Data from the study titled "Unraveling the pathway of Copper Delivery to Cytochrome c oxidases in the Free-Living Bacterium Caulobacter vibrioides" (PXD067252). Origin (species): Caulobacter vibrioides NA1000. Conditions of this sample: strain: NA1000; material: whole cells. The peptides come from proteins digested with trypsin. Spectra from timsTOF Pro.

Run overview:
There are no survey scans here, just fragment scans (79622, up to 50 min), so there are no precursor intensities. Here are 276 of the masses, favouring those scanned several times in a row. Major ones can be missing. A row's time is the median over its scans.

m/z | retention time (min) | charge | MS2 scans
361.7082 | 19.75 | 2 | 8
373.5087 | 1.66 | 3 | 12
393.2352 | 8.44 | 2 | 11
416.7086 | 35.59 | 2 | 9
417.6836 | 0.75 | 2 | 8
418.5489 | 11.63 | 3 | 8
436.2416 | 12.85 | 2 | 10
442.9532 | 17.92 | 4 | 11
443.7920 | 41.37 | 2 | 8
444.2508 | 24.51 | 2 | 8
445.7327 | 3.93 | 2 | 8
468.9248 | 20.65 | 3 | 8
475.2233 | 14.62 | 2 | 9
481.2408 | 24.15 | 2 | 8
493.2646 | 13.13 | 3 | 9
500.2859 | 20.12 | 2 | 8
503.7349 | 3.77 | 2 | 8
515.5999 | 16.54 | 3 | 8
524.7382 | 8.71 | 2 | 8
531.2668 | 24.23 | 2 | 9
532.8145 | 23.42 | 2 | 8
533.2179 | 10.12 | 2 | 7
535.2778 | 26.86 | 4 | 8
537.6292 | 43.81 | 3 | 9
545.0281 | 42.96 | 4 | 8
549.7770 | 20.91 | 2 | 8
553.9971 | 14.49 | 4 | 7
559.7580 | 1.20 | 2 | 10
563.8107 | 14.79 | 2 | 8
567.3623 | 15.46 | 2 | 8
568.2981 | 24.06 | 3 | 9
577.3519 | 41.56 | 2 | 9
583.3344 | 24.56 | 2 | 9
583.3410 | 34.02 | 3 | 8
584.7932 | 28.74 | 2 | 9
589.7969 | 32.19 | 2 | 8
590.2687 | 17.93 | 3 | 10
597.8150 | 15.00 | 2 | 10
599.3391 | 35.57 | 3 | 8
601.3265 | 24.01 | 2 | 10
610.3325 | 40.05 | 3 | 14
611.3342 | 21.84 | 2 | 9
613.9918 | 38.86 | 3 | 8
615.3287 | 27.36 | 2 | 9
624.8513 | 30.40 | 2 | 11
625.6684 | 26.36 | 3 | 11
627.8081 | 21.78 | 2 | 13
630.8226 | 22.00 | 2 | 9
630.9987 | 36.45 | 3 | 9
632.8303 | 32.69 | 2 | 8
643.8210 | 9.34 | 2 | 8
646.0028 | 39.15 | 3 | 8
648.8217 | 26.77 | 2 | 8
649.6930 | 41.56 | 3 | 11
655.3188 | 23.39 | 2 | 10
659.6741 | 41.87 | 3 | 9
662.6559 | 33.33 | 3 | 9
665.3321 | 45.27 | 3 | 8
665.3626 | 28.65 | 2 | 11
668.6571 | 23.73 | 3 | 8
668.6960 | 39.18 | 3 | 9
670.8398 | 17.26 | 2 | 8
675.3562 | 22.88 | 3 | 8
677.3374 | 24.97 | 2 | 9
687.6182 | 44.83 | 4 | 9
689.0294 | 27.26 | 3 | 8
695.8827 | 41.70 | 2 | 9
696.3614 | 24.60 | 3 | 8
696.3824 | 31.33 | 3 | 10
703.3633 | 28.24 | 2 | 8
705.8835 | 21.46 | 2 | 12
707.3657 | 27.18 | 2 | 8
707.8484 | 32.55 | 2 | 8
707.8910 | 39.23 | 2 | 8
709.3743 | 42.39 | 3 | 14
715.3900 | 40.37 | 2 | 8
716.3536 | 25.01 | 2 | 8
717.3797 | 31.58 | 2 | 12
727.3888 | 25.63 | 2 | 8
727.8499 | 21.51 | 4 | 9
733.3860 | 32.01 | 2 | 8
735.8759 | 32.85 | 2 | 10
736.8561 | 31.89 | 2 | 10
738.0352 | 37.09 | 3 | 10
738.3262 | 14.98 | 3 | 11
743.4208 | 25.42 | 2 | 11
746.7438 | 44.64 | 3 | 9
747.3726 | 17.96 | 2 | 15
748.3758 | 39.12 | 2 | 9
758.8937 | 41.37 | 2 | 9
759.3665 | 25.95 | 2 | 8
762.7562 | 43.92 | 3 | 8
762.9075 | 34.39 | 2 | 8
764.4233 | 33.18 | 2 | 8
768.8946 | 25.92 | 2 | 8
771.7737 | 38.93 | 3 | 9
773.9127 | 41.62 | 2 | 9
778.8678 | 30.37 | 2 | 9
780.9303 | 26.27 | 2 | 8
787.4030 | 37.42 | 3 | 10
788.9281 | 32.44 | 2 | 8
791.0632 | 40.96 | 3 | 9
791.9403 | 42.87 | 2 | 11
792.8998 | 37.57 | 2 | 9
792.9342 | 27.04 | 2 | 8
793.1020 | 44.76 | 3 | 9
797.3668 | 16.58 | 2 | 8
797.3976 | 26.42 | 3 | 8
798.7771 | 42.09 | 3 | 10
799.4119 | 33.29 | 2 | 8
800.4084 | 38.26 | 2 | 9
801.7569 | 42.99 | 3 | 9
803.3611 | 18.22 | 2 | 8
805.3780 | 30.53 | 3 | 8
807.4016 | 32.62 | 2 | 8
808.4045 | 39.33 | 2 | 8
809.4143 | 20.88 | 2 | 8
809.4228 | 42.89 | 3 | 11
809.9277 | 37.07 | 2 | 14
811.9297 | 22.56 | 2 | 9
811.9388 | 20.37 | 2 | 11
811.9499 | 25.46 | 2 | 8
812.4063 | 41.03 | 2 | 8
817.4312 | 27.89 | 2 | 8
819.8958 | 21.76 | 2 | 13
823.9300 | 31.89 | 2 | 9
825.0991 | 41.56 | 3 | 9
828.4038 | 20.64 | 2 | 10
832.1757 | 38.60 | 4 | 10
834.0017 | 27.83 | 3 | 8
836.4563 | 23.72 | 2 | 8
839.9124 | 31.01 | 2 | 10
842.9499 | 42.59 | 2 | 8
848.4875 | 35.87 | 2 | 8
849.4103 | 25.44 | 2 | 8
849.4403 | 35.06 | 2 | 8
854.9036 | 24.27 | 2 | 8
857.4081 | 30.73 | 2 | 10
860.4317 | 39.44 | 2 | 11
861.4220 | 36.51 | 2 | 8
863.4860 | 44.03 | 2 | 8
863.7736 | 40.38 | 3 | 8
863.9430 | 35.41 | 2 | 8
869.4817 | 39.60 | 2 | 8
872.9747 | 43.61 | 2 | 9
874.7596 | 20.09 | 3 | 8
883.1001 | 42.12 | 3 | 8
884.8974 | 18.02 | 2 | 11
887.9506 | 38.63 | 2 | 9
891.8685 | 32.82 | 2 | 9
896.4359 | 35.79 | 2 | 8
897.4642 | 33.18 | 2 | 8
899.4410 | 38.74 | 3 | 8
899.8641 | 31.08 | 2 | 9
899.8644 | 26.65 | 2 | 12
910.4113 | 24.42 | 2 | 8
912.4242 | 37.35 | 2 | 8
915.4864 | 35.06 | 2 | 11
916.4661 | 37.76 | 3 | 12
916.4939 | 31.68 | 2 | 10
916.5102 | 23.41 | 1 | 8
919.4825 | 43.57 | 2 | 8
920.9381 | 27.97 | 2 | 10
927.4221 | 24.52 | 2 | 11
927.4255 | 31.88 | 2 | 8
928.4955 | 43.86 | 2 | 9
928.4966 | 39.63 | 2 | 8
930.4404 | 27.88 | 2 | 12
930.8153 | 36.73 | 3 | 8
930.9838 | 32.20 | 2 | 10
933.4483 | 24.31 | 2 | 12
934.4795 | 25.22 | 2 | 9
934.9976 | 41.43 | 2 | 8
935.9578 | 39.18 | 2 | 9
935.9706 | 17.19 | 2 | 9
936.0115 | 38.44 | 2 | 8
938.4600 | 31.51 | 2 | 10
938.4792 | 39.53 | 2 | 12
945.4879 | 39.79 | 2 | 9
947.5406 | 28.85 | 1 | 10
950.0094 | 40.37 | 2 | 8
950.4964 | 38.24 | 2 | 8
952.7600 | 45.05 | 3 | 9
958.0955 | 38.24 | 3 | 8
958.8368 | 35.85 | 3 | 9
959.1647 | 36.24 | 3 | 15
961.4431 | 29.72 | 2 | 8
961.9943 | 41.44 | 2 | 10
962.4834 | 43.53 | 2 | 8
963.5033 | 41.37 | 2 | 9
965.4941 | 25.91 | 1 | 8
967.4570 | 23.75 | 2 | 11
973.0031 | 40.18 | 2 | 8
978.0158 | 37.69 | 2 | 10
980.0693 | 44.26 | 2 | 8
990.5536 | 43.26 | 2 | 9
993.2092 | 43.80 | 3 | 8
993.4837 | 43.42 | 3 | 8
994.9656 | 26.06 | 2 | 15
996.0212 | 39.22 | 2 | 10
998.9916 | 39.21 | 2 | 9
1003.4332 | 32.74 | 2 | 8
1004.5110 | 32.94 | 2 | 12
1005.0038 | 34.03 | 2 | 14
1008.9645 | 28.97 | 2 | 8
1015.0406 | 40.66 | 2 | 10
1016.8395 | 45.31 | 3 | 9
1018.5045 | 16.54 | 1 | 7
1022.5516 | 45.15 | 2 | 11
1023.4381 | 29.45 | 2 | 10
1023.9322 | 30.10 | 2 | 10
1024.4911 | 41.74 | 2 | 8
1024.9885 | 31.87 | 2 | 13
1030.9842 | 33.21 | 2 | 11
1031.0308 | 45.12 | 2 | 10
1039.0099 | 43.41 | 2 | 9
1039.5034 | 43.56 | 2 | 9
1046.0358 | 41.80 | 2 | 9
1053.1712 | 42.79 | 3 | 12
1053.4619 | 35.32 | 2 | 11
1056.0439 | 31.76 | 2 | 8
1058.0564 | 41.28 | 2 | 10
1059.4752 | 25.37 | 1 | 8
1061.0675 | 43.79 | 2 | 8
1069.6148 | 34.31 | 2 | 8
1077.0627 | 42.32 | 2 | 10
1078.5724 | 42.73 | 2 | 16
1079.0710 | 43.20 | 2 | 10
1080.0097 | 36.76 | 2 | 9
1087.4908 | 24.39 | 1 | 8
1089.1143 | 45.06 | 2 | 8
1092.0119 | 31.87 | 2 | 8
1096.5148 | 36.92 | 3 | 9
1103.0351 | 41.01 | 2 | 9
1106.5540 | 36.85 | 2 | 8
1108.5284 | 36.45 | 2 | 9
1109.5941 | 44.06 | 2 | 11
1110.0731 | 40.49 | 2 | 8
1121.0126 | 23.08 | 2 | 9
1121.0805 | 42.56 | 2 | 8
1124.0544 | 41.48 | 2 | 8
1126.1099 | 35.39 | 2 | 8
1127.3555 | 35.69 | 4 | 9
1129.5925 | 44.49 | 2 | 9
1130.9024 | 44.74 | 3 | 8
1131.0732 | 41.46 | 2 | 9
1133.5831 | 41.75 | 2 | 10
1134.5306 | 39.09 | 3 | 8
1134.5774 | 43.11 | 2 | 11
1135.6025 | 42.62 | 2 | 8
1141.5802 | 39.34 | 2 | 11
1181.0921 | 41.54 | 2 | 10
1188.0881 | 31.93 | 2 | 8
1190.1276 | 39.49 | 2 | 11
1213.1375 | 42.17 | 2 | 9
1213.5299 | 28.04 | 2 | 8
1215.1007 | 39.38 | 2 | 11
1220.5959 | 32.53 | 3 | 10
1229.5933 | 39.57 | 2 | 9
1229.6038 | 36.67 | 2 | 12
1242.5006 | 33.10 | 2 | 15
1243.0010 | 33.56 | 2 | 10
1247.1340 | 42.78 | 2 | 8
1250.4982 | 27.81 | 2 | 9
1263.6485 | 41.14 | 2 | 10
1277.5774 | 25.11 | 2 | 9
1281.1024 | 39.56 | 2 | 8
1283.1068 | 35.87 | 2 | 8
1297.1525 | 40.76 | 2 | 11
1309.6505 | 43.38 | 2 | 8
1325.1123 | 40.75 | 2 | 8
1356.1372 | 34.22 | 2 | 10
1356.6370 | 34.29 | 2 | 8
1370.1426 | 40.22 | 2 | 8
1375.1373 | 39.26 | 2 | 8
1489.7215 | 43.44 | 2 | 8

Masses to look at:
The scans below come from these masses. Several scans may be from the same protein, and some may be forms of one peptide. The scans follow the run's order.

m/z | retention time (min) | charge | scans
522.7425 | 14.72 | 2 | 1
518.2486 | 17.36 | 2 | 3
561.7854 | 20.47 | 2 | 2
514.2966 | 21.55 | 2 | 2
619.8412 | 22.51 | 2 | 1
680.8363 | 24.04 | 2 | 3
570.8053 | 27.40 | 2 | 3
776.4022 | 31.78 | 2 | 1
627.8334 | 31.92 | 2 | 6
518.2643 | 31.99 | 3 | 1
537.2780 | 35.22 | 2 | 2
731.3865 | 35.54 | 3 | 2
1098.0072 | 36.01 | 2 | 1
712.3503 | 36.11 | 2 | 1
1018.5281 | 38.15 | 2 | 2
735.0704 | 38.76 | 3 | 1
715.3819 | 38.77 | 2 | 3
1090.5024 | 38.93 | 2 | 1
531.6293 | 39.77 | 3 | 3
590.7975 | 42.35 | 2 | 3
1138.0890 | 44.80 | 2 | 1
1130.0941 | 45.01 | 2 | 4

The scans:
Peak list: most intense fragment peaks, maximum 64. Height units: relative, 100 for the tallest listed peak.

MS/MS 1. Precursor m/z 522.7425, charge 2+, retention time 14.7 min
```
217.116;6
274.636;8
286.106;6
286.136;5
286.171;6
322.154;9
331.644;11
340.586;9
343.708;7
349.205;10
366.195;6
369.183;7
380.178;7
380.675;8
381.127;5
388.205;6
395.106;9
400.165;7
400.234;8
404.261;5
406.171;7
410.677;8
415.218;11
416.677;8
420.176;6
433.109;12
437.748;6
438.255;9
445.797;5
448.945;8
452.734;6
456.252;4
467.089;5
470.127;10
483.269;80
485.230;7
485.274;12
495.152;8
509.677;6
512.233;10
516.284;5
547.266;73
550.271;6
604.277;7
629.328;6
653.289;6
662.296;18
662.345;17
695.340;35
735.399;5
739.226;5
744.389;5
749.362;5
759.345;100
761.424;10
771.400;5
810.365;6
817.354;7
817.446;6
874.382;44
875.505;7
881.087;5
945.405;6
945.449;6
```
Top hit: VADPDPQM[+15.9949]R (99%)
Annotation: 286.136 is b3, 322.154 is y2, 331.644 is y5^2+, 380.178 is y6^2+, 483.269 is y4-CH4SO, 547.266 is y4, 662.296 is y5, 759.345 is y6, 874.382 is y7, 945.405 is y8

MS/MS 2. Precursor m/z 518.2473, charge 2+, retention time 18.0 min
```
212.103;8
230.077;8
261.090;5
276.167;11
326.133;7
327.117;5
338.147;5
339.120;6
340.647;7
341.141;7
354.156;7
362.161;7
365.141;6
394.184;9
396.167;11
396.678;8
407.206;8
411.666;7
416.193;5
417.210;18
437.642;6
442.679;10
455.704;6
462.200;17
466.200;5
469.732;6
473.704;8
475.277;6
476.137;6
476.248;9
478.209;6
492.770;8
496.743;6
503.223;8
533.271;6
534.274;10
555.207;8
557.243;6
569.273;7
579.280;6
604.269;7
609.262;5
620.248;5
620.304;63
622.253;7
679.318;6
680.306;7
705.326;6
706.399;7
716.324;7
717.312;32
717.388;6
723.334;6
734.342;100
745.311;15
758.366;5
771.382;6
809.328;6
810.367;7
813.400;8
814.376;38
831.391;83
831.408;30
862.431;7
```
Top hit: GFPNSGAETR (99%)
Annotation: 212.103 is int PN, 276.167 is y2, 416.193 is b4, 476.248 is y4, 503.223 is b5, 533.271 is y5, 620.304 is y6, 716.324 is y7-H2O, 717.312 is y7-NH3, 734.342 is y7, 813.400 is y8-H2O, 814.376 is y8-NH3, 831.391 is y8

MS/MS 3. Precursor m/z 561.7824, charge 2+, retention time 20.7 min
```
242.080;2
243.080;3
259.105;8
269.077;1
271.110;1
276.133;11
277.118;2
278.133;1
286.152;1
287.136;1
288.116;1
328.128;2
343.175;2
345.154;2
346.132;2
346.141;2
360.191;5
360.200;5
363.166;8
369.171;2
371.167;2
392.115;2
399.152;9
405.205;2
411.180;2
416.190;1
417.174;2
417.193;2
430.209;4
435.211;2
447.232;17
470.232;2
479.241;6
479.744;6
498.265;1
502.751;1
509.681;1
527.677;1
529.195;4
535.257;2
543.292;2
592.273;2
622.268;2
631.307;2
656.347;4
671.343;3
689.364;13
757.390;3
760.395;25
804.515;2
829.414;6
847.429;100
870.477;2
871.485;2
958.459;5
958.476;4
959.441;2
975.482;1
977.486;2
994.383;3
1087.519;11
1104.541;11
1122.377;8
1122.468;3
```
Top hit: FQSAELSGQR (99%)
Annotation: 259.105 is b2-NH3, 276.133 is b2, 286.152 is y2-NH3, 287.136 is int QSA, 343.175 is y3-NH3, 345.154 is b3-H2O, 346.141 is b3-NH3, 360.200 is y3, 363.166 is b3, 416.190 is b4-H2O, 417.174 is b4-NH3, 430.209 is y4-NH3, 447.232 is y4, 479.241 is y9-H2O^2+, 479.744 is y9-H2O^2+ isotope, 543.292 is y5-NH3, 671.343 is y6-H2O, 689.364 is y6, 760.395 is y7, 829.414 is y8-H2O, 847.429 is y8, 958.459 is y9-NH3, 975.482 is y9

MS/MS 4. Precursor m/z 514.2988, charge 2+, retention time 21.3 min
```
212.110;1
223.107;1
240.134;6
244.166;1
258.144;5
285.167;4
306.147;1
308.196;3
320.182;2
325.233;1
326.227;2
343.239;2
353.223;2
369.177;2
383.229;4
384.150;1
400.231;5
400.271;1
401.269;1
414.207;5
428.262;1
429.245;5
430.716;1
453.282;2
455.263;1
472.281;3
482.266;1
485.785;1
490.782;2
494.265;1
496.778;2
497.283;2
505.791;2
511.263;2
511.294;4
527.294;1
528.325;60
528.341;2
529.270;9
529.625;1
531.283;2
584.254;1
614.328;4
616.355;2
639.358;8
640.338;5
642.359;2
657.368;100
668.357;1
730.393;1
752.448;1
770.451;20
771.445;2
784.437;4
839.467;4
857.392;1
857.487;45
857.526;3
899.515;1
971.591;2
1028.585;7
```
Top hit: GLSIEGARPK (99%)
Annotation: 240.134 is b3-H2O, 244.166 is y2, 258.144 is b3, 285.167 is int GAR, 320.182 is y6-H2O^2+, 400.271 is y3, 414.207 is int EGAR, 429.245 is y8^2+, 482.266 is b5-H2O, 485.785 is y9^2+, 511.294 is y5-NH3, 528.325 is y5, 639.358 is y6-H2O, 640.338 is y6-NH3, 657.368 is y6, 752.448 is y7-H2O, 770.451 is y7, 784.437 is b8, 839.467 is y8-H2O, 857.487 is y8

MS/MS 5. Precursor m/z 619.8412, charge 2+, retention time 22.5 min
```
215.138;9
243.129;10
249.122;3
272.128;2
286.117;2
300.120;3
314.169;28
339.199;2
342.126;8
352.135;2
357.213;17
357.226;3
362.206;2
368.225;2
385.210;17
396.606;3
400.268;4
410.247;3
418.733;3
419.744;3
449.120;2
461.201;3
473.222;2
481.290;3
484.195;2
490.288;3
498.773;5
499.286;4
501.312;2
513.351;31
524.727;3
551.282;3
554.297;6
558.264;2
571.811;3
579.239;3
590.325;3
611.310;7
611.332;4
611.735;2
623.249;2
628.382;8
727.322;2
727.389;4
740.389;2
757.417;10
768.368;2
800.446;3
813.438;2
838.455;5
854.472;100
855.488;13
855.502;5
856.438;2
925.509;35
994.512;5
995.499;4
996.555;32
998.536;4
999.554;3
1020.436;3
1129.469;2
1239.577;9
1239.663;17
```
Top hit: IEAAPEDIRPK (99%)
Annotation: 215.138 is a2, 243.129 is b2, 314.169 is b3, 357.213 is a4, 385.210 is b4, 400.268 is y3, 418.733 is y7-H2O^2+, 498.773 is y9^2+, 513.351 is y4, 554.297 is y10-H2O^2+, 611.310 is b6, 611.332 is prec-NH3^2+, 628.382 is y5, 740.389 is y6-NH3, 757.417 is y6, 854.472 is y7, 925.509 is y8, 995.499 is b9, 996.555 is y9

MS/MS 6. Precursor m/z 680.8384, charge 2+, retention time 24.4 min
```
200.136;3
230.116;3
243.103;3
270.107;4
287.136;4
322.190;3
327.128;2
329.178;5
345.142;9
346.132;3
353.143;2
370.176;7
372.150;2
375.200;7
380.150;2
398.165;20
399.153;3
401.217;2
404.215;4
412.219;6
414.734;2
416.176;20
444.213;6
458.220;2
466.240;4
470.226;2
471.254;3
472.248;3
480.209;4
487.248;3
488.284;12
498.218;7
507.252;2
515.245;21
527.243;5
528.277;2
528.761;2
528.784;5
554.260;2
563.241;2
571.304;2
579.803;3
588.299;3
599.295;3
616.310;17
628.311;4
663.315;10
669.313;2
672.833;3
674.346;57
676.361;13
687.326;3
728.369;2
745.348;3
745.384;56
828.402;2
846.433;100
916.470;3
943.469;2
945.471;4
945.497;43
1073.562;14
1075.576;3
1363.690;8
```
Top hit: ADTQVTAGELAER (99%)
Annotation: 230.116 is int TQ, 270.107 is b3-H2O, 287.136 is y2-NH3, 327.128 is int DTQ-H2O, 345.142 is int DTQ, 375.200 is y3, 398.165 is b4-H2O, 399.153 is b4-NH3, 416.176 is b4, 471.254 is y4-NH3, 487.248 is a5, 488.284 is y4, 498.218 is b5-NH3, 515.245 is b5, 528.277 is y10-H2O^2+, 528.761 is y10-NH3^2+, 669.313 is b7-H2O, 674.346 is y6, 687.326 is b7, 728.369 is y7-NH3, 745.384 is y7, 846.433 is y8, 945.497 is y9, 1073.562 is y10

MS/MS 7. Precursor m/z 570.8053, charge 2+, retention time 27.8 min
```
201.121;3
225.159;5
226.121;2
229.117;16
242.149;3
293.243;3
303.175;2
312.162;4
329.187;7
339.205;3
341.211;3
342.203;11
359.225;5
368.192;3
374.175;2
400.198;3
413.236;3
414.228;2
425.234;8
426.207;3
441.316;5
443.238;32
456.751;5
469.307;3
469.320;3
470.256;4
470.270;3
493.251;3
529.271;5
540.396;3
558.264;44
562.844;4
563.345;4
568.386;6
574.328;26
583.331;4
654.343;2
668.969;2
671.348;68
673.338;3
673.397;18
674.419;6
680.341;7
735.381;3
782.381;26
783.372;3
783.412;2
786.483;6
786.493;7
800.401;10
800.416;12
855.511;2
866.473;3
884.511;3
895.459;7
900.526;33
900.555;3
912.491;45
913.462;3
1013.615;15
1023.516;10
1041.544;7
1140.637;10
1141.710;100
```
Top hit: VELQIDNGPR (99%)
Annotation: 201.121 is a2, 229.117 is b2, 242.149 is int LQ, 312.162 is y3-NH3, 329.187 is y3, 342.203 is b3, 426.207 is y4-NH3, 443.238 is y4, 456.751 is y8^2+, 470.256 is b4, 558.264 is y5, 671.348 is y6, 782.381 is y7-NH3, 895.459 is y8-NH3, 912.491 is y8, 1023.516 is y9-H2O, 1041.544 is y9
Another precursor seems to contribute: KLNLVAQSIR/2 at m/z 571.36, with 568.386 is b5, 574.328 is y5, 673.397 is y6, 786.483 is y7, 900.526 is y8, 1013.615 is y9

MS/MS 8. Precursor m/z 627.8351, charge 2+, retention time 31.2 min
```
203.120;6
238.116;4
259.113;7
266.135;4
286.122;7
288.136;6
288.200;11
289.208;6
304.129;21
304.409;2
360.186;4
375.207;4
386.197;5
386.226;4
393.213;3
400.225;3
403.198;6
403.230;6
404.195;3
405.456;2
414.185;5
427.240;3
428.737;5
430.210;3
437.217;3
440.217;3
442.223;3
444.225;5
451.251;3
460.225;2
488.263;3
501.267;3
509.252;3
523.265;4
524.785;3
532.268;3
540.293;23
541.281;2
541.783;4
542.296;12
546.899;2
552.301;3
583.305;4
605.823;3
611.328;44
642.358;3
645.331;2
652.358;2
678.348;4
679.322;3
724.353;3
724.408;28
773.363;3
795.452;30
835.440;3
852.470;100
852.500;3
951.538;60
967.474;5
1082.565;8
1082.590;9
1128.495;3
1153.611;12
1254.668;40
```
Top hit: TAMVGAIAHDLR (99%)
Annotation: 286.122 is b3-H2O, 288.136 is int MVG, 288.200 is y2, 304.129 is b3, 375.207 is a4, 386.197 is y3-NH3, 403.198 is b4, 403.230 is y3, 437.217 is int IAHD, 460.225 is b5, 523.265 is y4-NH3, 540.293 is y4, 541.783 is y10^2+, 611.328 is y5, 724.408 is y6, 795.452 is y7, 835.440 is y8-NH3, 852.470 is y8, 951.538 is y9, 967.474 is b10, 1082.590 is y10, 1153.611 is y11, 1254.668 is prec

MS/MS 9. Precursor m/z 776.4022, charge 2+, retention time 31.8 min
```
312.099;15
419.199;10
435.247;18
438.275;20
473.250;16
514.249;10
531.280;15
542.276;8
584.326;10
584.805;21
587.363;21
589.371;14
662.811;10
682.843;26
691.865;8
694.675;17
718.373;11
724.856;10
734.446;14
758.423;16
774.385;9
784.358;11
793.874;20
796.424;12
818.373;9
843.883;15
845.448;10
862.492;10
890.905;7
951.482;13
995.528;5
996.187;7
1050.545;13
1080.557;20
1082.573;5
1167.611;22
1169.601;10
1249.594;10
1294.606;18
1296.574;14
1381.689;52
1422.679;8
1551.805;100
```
Top hit: LGDVSSMQFNGLRK (99%)
Annotation: 587.363 is y5, 682.843 is y12-NH3^2+, 818.373 is b8, 862.492 is y7, 1080.557 is y9, 1167.611 is y10, 1249.594 is b12, 1381.689 is y12, 1551.805 is prec

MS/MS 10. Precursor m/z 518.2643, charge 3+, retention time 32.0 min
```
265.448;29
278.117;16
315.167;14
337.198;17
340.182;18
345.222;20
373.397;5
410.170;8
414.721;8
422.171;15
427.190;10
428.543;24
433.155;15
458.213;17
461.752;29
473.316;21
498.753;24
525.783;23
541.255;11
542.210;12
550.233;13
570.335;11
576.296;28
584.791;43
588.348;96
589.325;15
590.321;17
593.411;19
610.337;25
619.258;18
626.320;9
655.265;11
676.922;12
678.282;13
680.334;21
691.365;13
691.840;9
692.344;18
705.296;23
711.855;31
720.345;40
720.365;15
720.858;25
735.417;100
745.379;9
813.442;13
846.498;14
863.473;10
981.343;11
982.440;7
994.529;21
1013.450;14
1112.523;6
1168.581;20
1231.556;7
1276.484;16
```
Compared with scan 9, the neutral mass is about 0.98 Da heavier. Moved by the same mass: scan 9's y5 to 588.348, y7 to 863.473, y10 to 1168.581.
Top hit: LGDVSSMQFN[+0.9840]GLRK (99%)
Annotation: 473.316 is y4, 541.255 is b6-H2O, 584.791 is y10^2+, 588.348 is y5, 691.840 is y12^2+, 720.345 is y13^2+, 735.417 is y6, 863.473 is y7, 994.529 is y8, 1168.581 is y10

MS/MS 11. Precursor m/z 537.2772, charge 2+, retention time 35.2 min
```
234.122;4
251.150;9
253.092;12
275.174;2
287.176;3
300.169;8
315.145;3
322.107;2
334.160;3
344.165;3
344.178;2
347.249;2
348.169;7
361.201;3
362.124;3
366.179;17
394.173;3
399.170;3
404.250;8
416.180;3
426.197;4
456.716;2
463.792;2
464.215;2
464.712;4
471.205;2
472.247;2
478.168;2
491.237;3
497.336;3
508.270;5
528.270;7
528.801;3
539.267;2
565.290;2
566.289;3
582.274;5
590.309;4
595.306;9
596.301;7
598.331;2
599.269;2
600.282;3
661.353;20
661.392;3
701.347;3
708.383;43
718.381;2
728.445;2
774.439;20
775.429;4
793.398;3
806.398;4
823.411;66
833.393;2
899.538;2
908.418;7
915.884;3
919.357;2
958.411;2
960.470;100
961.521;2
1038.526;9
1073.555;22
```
Top hit: LHDLSFWR (99%)
Annotation: 251.150 is b2, 253.092 is int HD, 344.178 is y2-NH3, 348.169 is b3-H2O, 361.201 is y2, 366.179 is b3, 491.237 is y3-NH3, 508.270 is y3, 528.270 is prec-H2O^2+, 566.289 is b5, 595.306 is y4, 708.383 is y5, 806.398 is y6-NH3, 823.411 is y6, 960.470 is y7, 1073.555 is prec

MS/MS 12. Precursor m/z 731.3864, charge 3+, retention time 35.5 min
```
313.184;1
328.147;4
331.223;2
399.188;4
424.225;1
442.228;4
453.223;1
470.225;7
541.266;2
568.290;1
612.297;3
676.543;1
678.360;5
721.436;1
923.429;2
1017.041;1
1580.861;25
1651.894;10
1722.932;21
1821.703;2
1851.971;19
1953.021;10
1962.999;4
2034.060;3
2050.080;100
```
Top hit: AAPTEAAPAASGPLPTPVFDRR (90%)
Annotation: 331.223 is y2, 399.188 is int APTE, 442.228 is a5, 470.225 is b5, 541.266 is b6, 612.297 is b7, 1017.041 is y20-NH3^2+, 1580.861 is y15, 1651.894 is y16, 1722.932 is y17, 1851.971 is y18, 1953.021 is y19, 2050.080 is y20

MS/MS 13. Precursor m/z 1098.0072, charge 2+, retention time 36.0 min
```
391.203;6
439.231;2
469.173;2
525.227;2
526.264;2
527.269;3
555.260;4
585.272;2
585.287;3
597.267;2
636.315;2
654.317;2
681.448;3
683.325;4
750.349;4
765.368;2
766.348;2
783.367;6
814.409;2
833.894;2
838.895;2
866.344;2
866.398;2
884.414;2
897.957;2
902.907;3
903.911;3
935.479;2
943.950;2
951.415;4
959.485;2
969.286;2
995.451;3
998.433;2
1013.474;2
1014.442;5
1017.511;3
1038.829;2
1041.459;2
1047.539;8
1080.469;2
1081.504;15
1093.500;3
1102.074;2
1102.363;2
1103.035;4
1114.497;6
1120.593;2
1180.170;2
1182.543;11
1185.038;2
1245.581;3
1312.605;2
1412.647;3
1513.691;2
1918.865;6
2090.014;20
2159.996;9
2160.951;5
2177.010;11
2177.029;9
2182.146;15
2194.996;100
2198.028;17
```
Top hit: LYNYGATTETPFSDM[+15.9949]NGLGK (90%)
Annotation: 391.203 is b3, 750.349 is y7, 765.368 is b7-H2O, 766.348 is b7-NH3, 783.367 is b7, 866.398 is b8-H2O, 884.414 is b8, 902.907 is y17^2+, 951.415 is y18-NH3^2+, 995.451 is b9-H2O, 1013.474 is b9, 1017.511 is y10-CH4SO, 1041.459 is y19^2+, 1081.504 is y10, 1114.497 is b10, 1182.543 is y11, 1412.647 is y13, 1513.691 is y14, 1918.865 is y18, 2194.996 is prec

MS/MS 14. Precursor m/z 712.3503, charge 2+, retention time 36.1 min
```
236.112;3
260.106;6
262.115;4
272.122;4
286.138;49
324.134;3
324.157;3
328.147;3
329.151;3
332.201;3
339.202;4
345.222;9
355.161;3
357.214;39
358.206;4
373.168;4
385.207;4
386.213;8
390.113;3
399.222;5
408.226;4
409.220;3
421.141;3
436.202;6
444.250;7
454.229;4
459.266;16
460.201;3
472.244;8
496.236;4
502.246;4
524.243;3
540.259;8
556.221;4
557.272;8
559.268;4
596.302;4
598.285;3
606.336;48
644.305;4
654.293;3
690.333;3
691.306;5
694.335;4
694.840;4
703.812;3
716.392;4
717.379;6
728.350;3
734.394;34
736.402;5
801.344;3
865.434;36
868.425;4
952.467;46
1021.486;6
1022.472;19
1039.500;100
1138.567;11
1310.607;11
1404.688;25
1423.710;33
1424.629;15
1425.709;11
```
Against scan 9, this peptide measures about 128.10 Da lighter. Shifted by that mass: scan 9's y5 to 459.266 (y4 here), y7 to 734.394 (y6 here), y9 to 952.467 (y8 here), y10 to 1039.500 (y9 here).
Top hit: LGDVSSMQFNGLR (99%)
Annotation: 260.106 is int MQ, 272.122 is int GDV, 286.138 is b3, 345.222 is y3, 357.214 is a4, 385.207 is b4, 454.229 is b5-H2O, 459.266 is y4, 472.244 is b5, 559.268 is b6, 606.336 is y5, 717.379 is y6-NH3, 734.394 is y6, 801.344 is b8-NH3, 865.434 is y7, 952.467 is y8, 1021.486 is y9-H2O, 1022.472 is y9-NH3, 1039.500 is y9, 1138.567 is y10, 1310.607 is y12

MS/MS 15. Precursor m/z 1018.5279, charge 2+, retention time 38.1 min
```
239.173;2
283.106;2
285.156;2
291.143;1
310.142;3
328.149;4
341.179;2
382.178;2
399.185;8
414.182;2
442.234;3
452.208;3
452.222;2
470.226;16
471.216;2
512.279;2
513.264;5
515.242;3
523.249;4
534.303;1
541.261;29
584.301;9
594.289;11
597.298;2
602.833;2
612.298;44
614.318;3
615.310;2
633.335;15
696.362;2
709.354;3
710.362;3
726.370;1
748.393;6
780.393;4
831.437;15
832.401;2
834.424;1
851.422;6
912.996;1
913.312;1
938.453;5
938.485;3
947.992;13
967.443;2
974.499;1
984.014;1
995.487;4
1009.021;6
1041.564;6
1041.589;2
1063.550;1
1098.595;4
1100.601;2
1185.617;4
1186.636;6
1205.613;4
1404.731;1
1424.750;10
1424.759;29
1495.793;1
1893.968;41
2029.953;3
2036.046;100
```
Against scan 12, this peptide measures about 156.10 Da lighter. Recurring here: scan 12's b5, b6 and b7. Moved by the same mass: scan 12's y15 to 1424.750 (y14 here), y16 to 1495.793 (y15 here), y20 to 1893.968 (y19 here).
Top hit: AAPTEAAPAASGPLPTPVFDR (99%)
Annotation: 310.142 is int PTE-H2O, 328.149 is int PTE, 341.179 is b4, 399.185 is int APTE, 452.208 is b5-H2O, 470.226 is b5, 513.264 is a6, 523.249 is b6-H2O, 541.261 is b6, 584.301 is y11-H2O^2+, 594.289 is b7-H2O, 612.298 is b7, 633.335 is y5, 709.354 is b8, 748.393 is y15^2+, 780.393 is b9, 831.437 is y7, 851.422 is b10, 938.453 is b11, 938.485 is y19-H2O^2+, 974.499 is y20-NH3^2+, 995.487 is b12, 1041.564 is y9, 1098.595 is y10, 1185.617 is y11, 1205.613 is b14, 1424.750 is y14, 1495.793 is y15, 1893.968 is y19, 2036.046 is prec

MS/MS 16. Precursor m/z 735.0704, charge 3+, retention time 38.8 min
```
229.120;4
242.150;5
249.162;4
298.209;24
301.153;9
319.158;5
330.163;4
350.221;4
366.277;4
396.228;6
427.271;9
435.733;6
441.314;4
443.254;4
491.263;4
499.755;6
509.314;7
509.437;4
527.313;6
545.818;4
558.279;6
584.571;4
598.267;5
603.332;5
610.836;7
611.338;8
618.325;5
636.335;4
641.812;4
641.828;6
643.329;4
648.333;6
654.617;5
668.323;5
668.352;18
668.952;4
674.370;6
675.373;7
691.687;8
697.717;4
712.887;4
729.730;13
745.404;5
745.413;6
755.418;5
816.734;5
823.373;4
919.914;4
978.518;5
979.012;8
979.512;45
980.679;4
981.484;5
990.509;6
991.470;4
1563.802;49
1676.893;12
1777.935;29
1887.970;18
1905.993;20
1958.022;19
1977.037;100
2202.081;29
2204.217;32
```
Top hit: IIAQTLDIDIQPHAPSLETK (99%)
Annotation: 229.120 is int LD, 242.150 is int IQ, 298.209 is b3, 301.153 is int AQT, 509.314 is b5-H2O, 527.313 is b5, 610.836 is y11^2+, 611.338 is y11^2+ isotope, 668.352 is y12^2+, 674.370 is y6, 745.413 is y7, 755.418 is b7, 978.518 is b18^2+, 979.012 is b18^2+ isotope, 979.512 is y9, 1563.802 is y14, 1676.893 is y15, 1777.935 is y16, 1887.970 is y17-H2O, 1905.993 is y17, 1977.037 is y18

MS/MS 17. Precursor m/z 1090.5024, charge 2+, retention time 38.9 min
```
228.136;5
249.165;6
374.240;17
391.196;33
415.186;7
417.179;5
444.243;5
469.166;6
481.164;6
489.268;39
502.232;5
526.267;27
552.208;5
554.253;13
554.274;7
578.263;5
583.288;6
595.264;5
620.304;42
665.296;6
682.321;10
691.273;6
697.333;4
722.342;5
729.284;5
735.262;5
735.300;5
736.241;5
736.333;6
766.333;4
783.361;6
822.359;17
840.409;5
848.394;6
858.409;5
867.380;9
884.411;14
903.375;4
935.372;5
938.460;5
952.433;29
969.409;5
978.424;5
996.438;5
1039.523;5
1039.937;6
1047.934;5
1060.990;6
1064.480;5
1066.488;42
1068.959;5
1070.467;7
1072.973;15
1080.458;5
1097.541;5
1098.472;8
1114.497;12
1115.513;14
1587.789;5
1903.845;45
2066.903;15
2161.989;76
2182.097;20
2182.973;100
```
Compared with scan 13, this peptide measures about 15.01 Da lighter. Shared peaks include scan 13's b3, b7, b8 and b10. Shifted by that mass: scan 13's y10 to 1066.488, y18 to 1903.845.
Top hit: LYNYGATTETPFSDMN[+0.9840]GLGK (95%)
Annotation: 228.136 is int GLG, 249.165 is a2, 374.240 is y4, 391.196 is b3, 417.179 is int MN[+0.9840]GL, 489.268 is y5, 526.267 is a4, 554.253 is b4, 620.304 is y6, 665.296 is b6-NH3, 682.321 is b6, 766.333 is b7-NH3, 783.361 is b7, 822.359 is y8, 867.380 is b8-NH3, 884.411 is b8, 952.433 is y18^2+, 996.438 is b9-NH3, 1066.488 is y10, 1114.497 is b10, 1903.845 is y18, 2066.903 is y19

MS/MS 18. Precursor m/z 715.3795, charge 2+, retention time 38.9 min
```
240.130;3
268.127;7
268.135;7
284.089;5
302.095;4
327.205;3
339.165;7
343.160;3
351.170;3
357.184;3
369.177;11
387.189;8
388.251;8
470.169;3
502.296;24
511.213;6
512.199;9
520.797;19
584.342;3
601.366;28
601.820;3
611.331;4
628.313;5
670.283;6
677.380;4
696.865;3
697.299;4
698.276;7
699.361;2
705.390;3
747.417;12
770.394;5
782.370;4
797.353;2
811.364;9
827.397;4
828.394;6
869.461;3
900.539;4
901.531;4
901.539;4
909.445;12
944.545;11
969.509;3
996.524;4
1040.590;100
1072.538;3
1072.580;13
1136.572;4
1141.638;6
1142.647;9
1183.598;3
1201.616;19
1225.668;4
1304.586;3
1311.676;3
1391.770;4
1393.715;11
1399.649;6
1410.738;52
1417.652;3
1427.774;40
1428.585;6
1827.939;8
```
Top hit: no reliable match

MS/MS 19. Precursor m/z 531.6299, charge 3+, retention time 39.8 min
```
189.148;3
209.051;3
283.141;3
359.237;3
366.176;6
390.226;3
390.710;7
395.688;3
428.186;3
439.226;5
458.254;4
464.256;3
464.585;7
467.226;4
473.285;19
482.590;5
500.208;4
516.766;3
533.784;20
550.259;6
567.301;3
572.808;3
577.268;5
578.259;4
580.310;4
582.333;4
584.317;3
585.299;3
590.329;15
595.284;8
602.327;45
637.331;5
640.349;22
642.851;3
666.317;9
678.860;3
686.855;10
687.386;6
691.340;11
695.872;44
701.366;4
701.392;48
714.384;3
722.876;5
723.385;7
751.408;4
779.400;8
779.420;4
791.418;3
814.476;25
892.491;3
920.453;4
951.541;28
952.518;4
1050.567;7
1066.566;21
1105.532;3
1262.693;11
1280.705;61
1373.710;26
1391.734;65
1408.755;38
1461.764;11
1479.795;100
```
Top hit: LAQTLDHLVENALR (99%)
Annotation: 359.237 is y3, 366.176 is int LDH, 467.226 is int TLDH, 473.285 is y4, 533.784 is y9^2+, 584.317 is y5-H2O, 585.299 is y5-NH3, 590.329 is y10^2+, 602.327 is y5, 695.872 is y12-H2O^2+, 701.366 is b13-NH3^2+, 701.392 is y6, 751.408 is a7, 779.400 is b7, 814.476 is y7, 892.491 is b8, 951.541 is y8, 1066.566 is y9, 1262.693 is y11-H2O, 1280.705 is y11, 1391.734 is y12-NH3, 1408.755 is y12, 1461.764 is y13-H2O, 1479.795 is y13

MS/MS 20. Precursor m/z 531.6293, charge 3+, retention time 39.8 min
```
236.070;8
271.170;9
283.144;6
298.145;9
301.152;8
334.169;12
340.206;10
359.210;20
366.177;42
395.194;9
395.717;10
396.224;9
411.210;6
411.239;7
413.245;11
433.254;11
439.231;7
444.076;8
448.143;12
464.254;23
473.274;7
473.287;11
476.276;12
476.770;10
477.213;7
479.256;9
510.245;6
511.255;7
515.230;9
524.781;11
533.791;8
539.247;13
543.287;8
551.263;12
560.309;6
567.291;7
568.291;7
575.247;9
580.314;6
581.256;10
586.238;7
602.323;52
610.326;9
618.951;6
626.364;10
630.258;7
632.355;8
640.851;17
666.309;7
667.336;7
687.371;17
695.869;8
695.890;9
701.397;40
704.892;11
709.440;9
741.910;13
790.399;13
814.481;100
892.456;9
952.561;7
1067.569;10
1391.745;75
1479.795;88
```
The same precursor as scan 19 and at about the same time. Recurring here: scan 19's y4, y5, y6, y7, y9^2+ and y13.
Top hit: LAQTLDHLVENALR (99%)
Annotation: 283.144 is int AQT-H2O, 301.152 is int AQT, 366.177 is int LDH, 396.224 is b4-H2O, 473.287 is y4, 476.276 is y8^2+, 524.781 is y9-H2O^2+, 533.791 is y9^2+, 602.323 is y5, 640.851 is y11^2+, 695.869 is y12-H2O^2+, 701.397 is y6, 704.892 is y12^2+, 814.481 is y7, 1391.745 is y12-NH3, 1479.795 is y13

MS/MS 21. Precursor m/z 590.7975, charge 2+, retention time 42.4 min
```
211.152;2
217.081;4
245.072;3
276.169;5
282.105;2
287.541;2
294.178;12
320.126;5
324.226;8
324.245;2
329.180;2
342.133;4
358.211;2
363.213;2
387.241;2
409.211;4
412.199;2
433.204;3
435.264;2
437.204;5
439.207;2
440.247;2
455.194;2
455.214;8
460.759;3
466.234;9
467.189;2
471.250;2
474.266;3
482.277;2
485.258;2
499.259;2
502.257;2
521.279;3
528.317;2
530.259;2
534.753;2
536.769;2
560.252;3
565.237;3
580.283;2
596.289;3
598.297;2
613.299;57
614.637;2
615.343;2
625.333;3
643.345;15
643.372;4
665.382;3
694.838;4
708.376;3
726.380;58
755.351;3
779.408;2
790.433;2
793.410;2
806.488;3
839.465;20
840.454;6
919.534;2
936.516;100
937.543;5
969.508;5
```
Top hit: DEPLIFGDFK (99%)
Annotation: 217.081 is a2, 245.072 is b2, 276.169 is y2-H2O, 294.178 is y2, 320.126 is int FGD, 324.226 is int PLI, 342.133 is b3, 409.211 is y3, 433.204 is int IFGD, 437.204 is b4-H2O, 455.214 is b4, 466.234 is y4, 467.189 is int FGDF, 528.317 is int PLIFG, 613.299 is y5, 643.345 is int PLIFGD, 708.376 is y6-H2O, 726.380 is y6, 839.465 is y7, 936.516 is y8

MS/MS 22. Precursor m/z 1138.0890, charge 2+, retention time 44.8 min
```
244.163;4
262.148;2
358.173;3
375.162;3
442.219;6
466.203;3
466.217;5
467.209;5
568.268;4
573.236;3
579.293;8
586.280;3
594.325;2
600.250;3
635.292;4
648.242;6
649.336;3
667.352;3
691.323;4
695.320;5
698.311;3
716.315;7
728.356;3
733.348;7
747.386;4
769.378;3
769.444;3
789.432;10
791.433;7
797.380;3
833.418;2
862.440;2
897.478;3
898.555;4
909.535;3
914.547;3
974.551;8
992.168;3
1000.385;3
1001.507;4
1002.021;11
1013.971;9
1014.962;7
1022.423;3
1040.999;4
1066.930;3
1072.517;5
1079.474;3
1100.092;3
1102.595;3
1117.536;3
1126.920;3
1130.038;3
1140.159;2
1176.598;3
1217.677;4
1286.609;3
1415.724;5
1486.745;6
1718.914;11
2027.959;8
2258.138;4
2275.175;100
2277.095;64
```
Top hit: VVDNGTFVNNLEIAPILGM[+15.9949]SR (90%)
Annotation: 262.148 is y2, 466.203 is y4, 568.268 is b6-H2O, 579.293 is y5, 586.280 is b6, 716.315 is b7-NH3, 733.348 is b7, 789.432 is y7, 1102.595 is y10, 1415.724 is b13, 1486.745 is b14, 2275.175 is prec

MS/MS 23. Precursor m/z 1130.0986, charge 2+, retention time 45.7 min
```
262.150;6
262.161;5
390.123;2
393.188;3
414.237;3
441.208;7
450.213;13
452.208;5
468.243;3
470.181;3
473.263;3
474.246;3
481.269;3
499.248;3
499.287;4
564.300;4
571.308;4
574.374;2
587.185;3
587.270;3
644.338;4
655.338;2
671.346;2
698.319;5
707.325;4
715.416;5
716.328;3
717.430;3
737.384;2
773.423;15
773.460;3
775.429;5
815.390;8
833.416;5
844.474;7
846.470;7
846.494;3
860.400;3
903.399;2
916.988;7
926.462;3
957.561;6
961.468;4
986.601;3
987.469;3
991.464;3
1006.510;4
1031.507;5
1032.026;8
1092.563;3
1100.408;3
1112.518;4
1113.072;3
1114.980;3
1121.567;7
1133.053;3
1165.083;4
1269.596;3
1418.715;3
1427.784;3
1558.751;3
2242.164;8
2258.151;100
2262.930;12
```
Top hit: VVDNGTFVNNLEIAPILGMSR (90%)
Annotation: 262.150 is y2, 393.188 is y3, 450.213 is y4, 716.328 is b7-NH3, 773.423 is y7, 815.390 is b8-NH3, 844.474 is y8, 957.561 is y9, 1121.567 is prec-NH3^2+, 1427.784 is y13

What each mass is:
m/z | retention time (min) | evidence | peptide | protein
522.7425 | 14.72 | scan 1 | VADPDPQM[+15.9949]R | divL
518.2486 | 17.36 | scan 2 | GFPNSGAETR | Aminopeptidase N (A0A0H3CCT8)
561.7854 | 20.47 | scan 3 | FQSAELSGQR | Aminopeptidase N (A0A0H3CCT8)
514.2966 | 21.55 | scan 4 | GLSIEGARPK | Aminopeptidase N (A0A0H3CCT8)
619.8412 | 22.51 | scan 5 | IEAAPEDIRPK | histidine kinase (A0A0H3C621)
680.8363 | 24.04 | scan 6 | ADTQVTAGELAER | Rrf2 family protein (A0A0H3CAI9)
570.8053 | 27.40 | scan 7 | VELQIDNGPR | histidine kinase (A0A0H3C621)
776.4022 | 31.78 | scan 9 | LGDVSSMQFNGLRK | Aminopeptidase N (A0A0H3CCT8)
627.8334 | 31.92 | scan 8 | TAMVGAIAHDLR | histidine kinase (A0A0H3C621)
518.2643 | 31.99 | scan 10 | LGDVSSMQFN[+0.9840]GLRK | Aminopeptidase N (A0A0H3CCT8)
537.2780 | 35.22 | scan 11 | LHDLSFWR | divL
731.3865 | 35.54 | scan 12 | AAPTEAAPAASGPLPTPVFDRR | Aminopeptidase N (A0A0H3CCT8)
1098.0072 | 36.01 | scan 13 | LYNYGATTETPFSDM[+15.9949]NGLGK | Aminopeptidase N (A0A0H3CCT8)
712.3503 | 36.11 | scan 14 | LGDVSSMQFNGLR | Aminopeptidase N (A0A0H3CCT8)
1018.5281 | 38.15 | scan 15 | AAPTEAAPAASGPLPTPVFDR | Aminopeptidase N (A0A0H3CCT8)
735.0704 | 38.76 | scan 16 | IIAQTLDIDIQPHAPSLETK | Aminopeptidase N (A0A0H3CCT8)
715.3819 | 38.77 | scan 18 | no label | -
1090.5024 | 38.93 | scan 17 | LYNYGATTETPFSDMN[+0.9840]GLGK | Aminopeptidase N (A0A0H3CCT8)
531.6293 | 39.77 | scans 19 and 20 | LAQTLDHLVENALR | divL
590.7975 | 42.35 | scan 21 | DEPLIFGDFK | histidine kinase (A0A0H3C621)
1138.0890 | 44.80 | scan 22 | VVDNGTFVNNLEIAPILGM[+15.9949]SR | Aminopeptidase N (A0A0H3CCT8)
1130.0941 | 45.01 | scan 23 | VVDNGTFVNNLEIAPILGMSR | Aminopeptidase N (A0A0H3CCT8)

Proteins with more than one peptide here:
- Scans 1, 11, 19 and 20: 3 peptides of Sensor protein DivL (divL, Q9RQQ9). These scans cover residues 462-469, 475-483 and 657-670 of its 769 residues.
- Scans 2, 3, 4, 9, 10, 12, 13, 14, 15, 16, 17, 22 and 23: 10 peptides of Aminopeptidase N (CCNA_03680, A0A0H3CCT8). These scans cover residues 262-271, 279-300, 499-518, 624-643, 671-680, 715-745 and 769-782 of its 1195 residues.
- Scans 5, 7, 8 and 21: 4 peptides of histidine kinase (CCNA_01239, A0A0H3C621). These scans cover residues 103-112, 162-171, 274-285 and 295-305 of its 475 residues.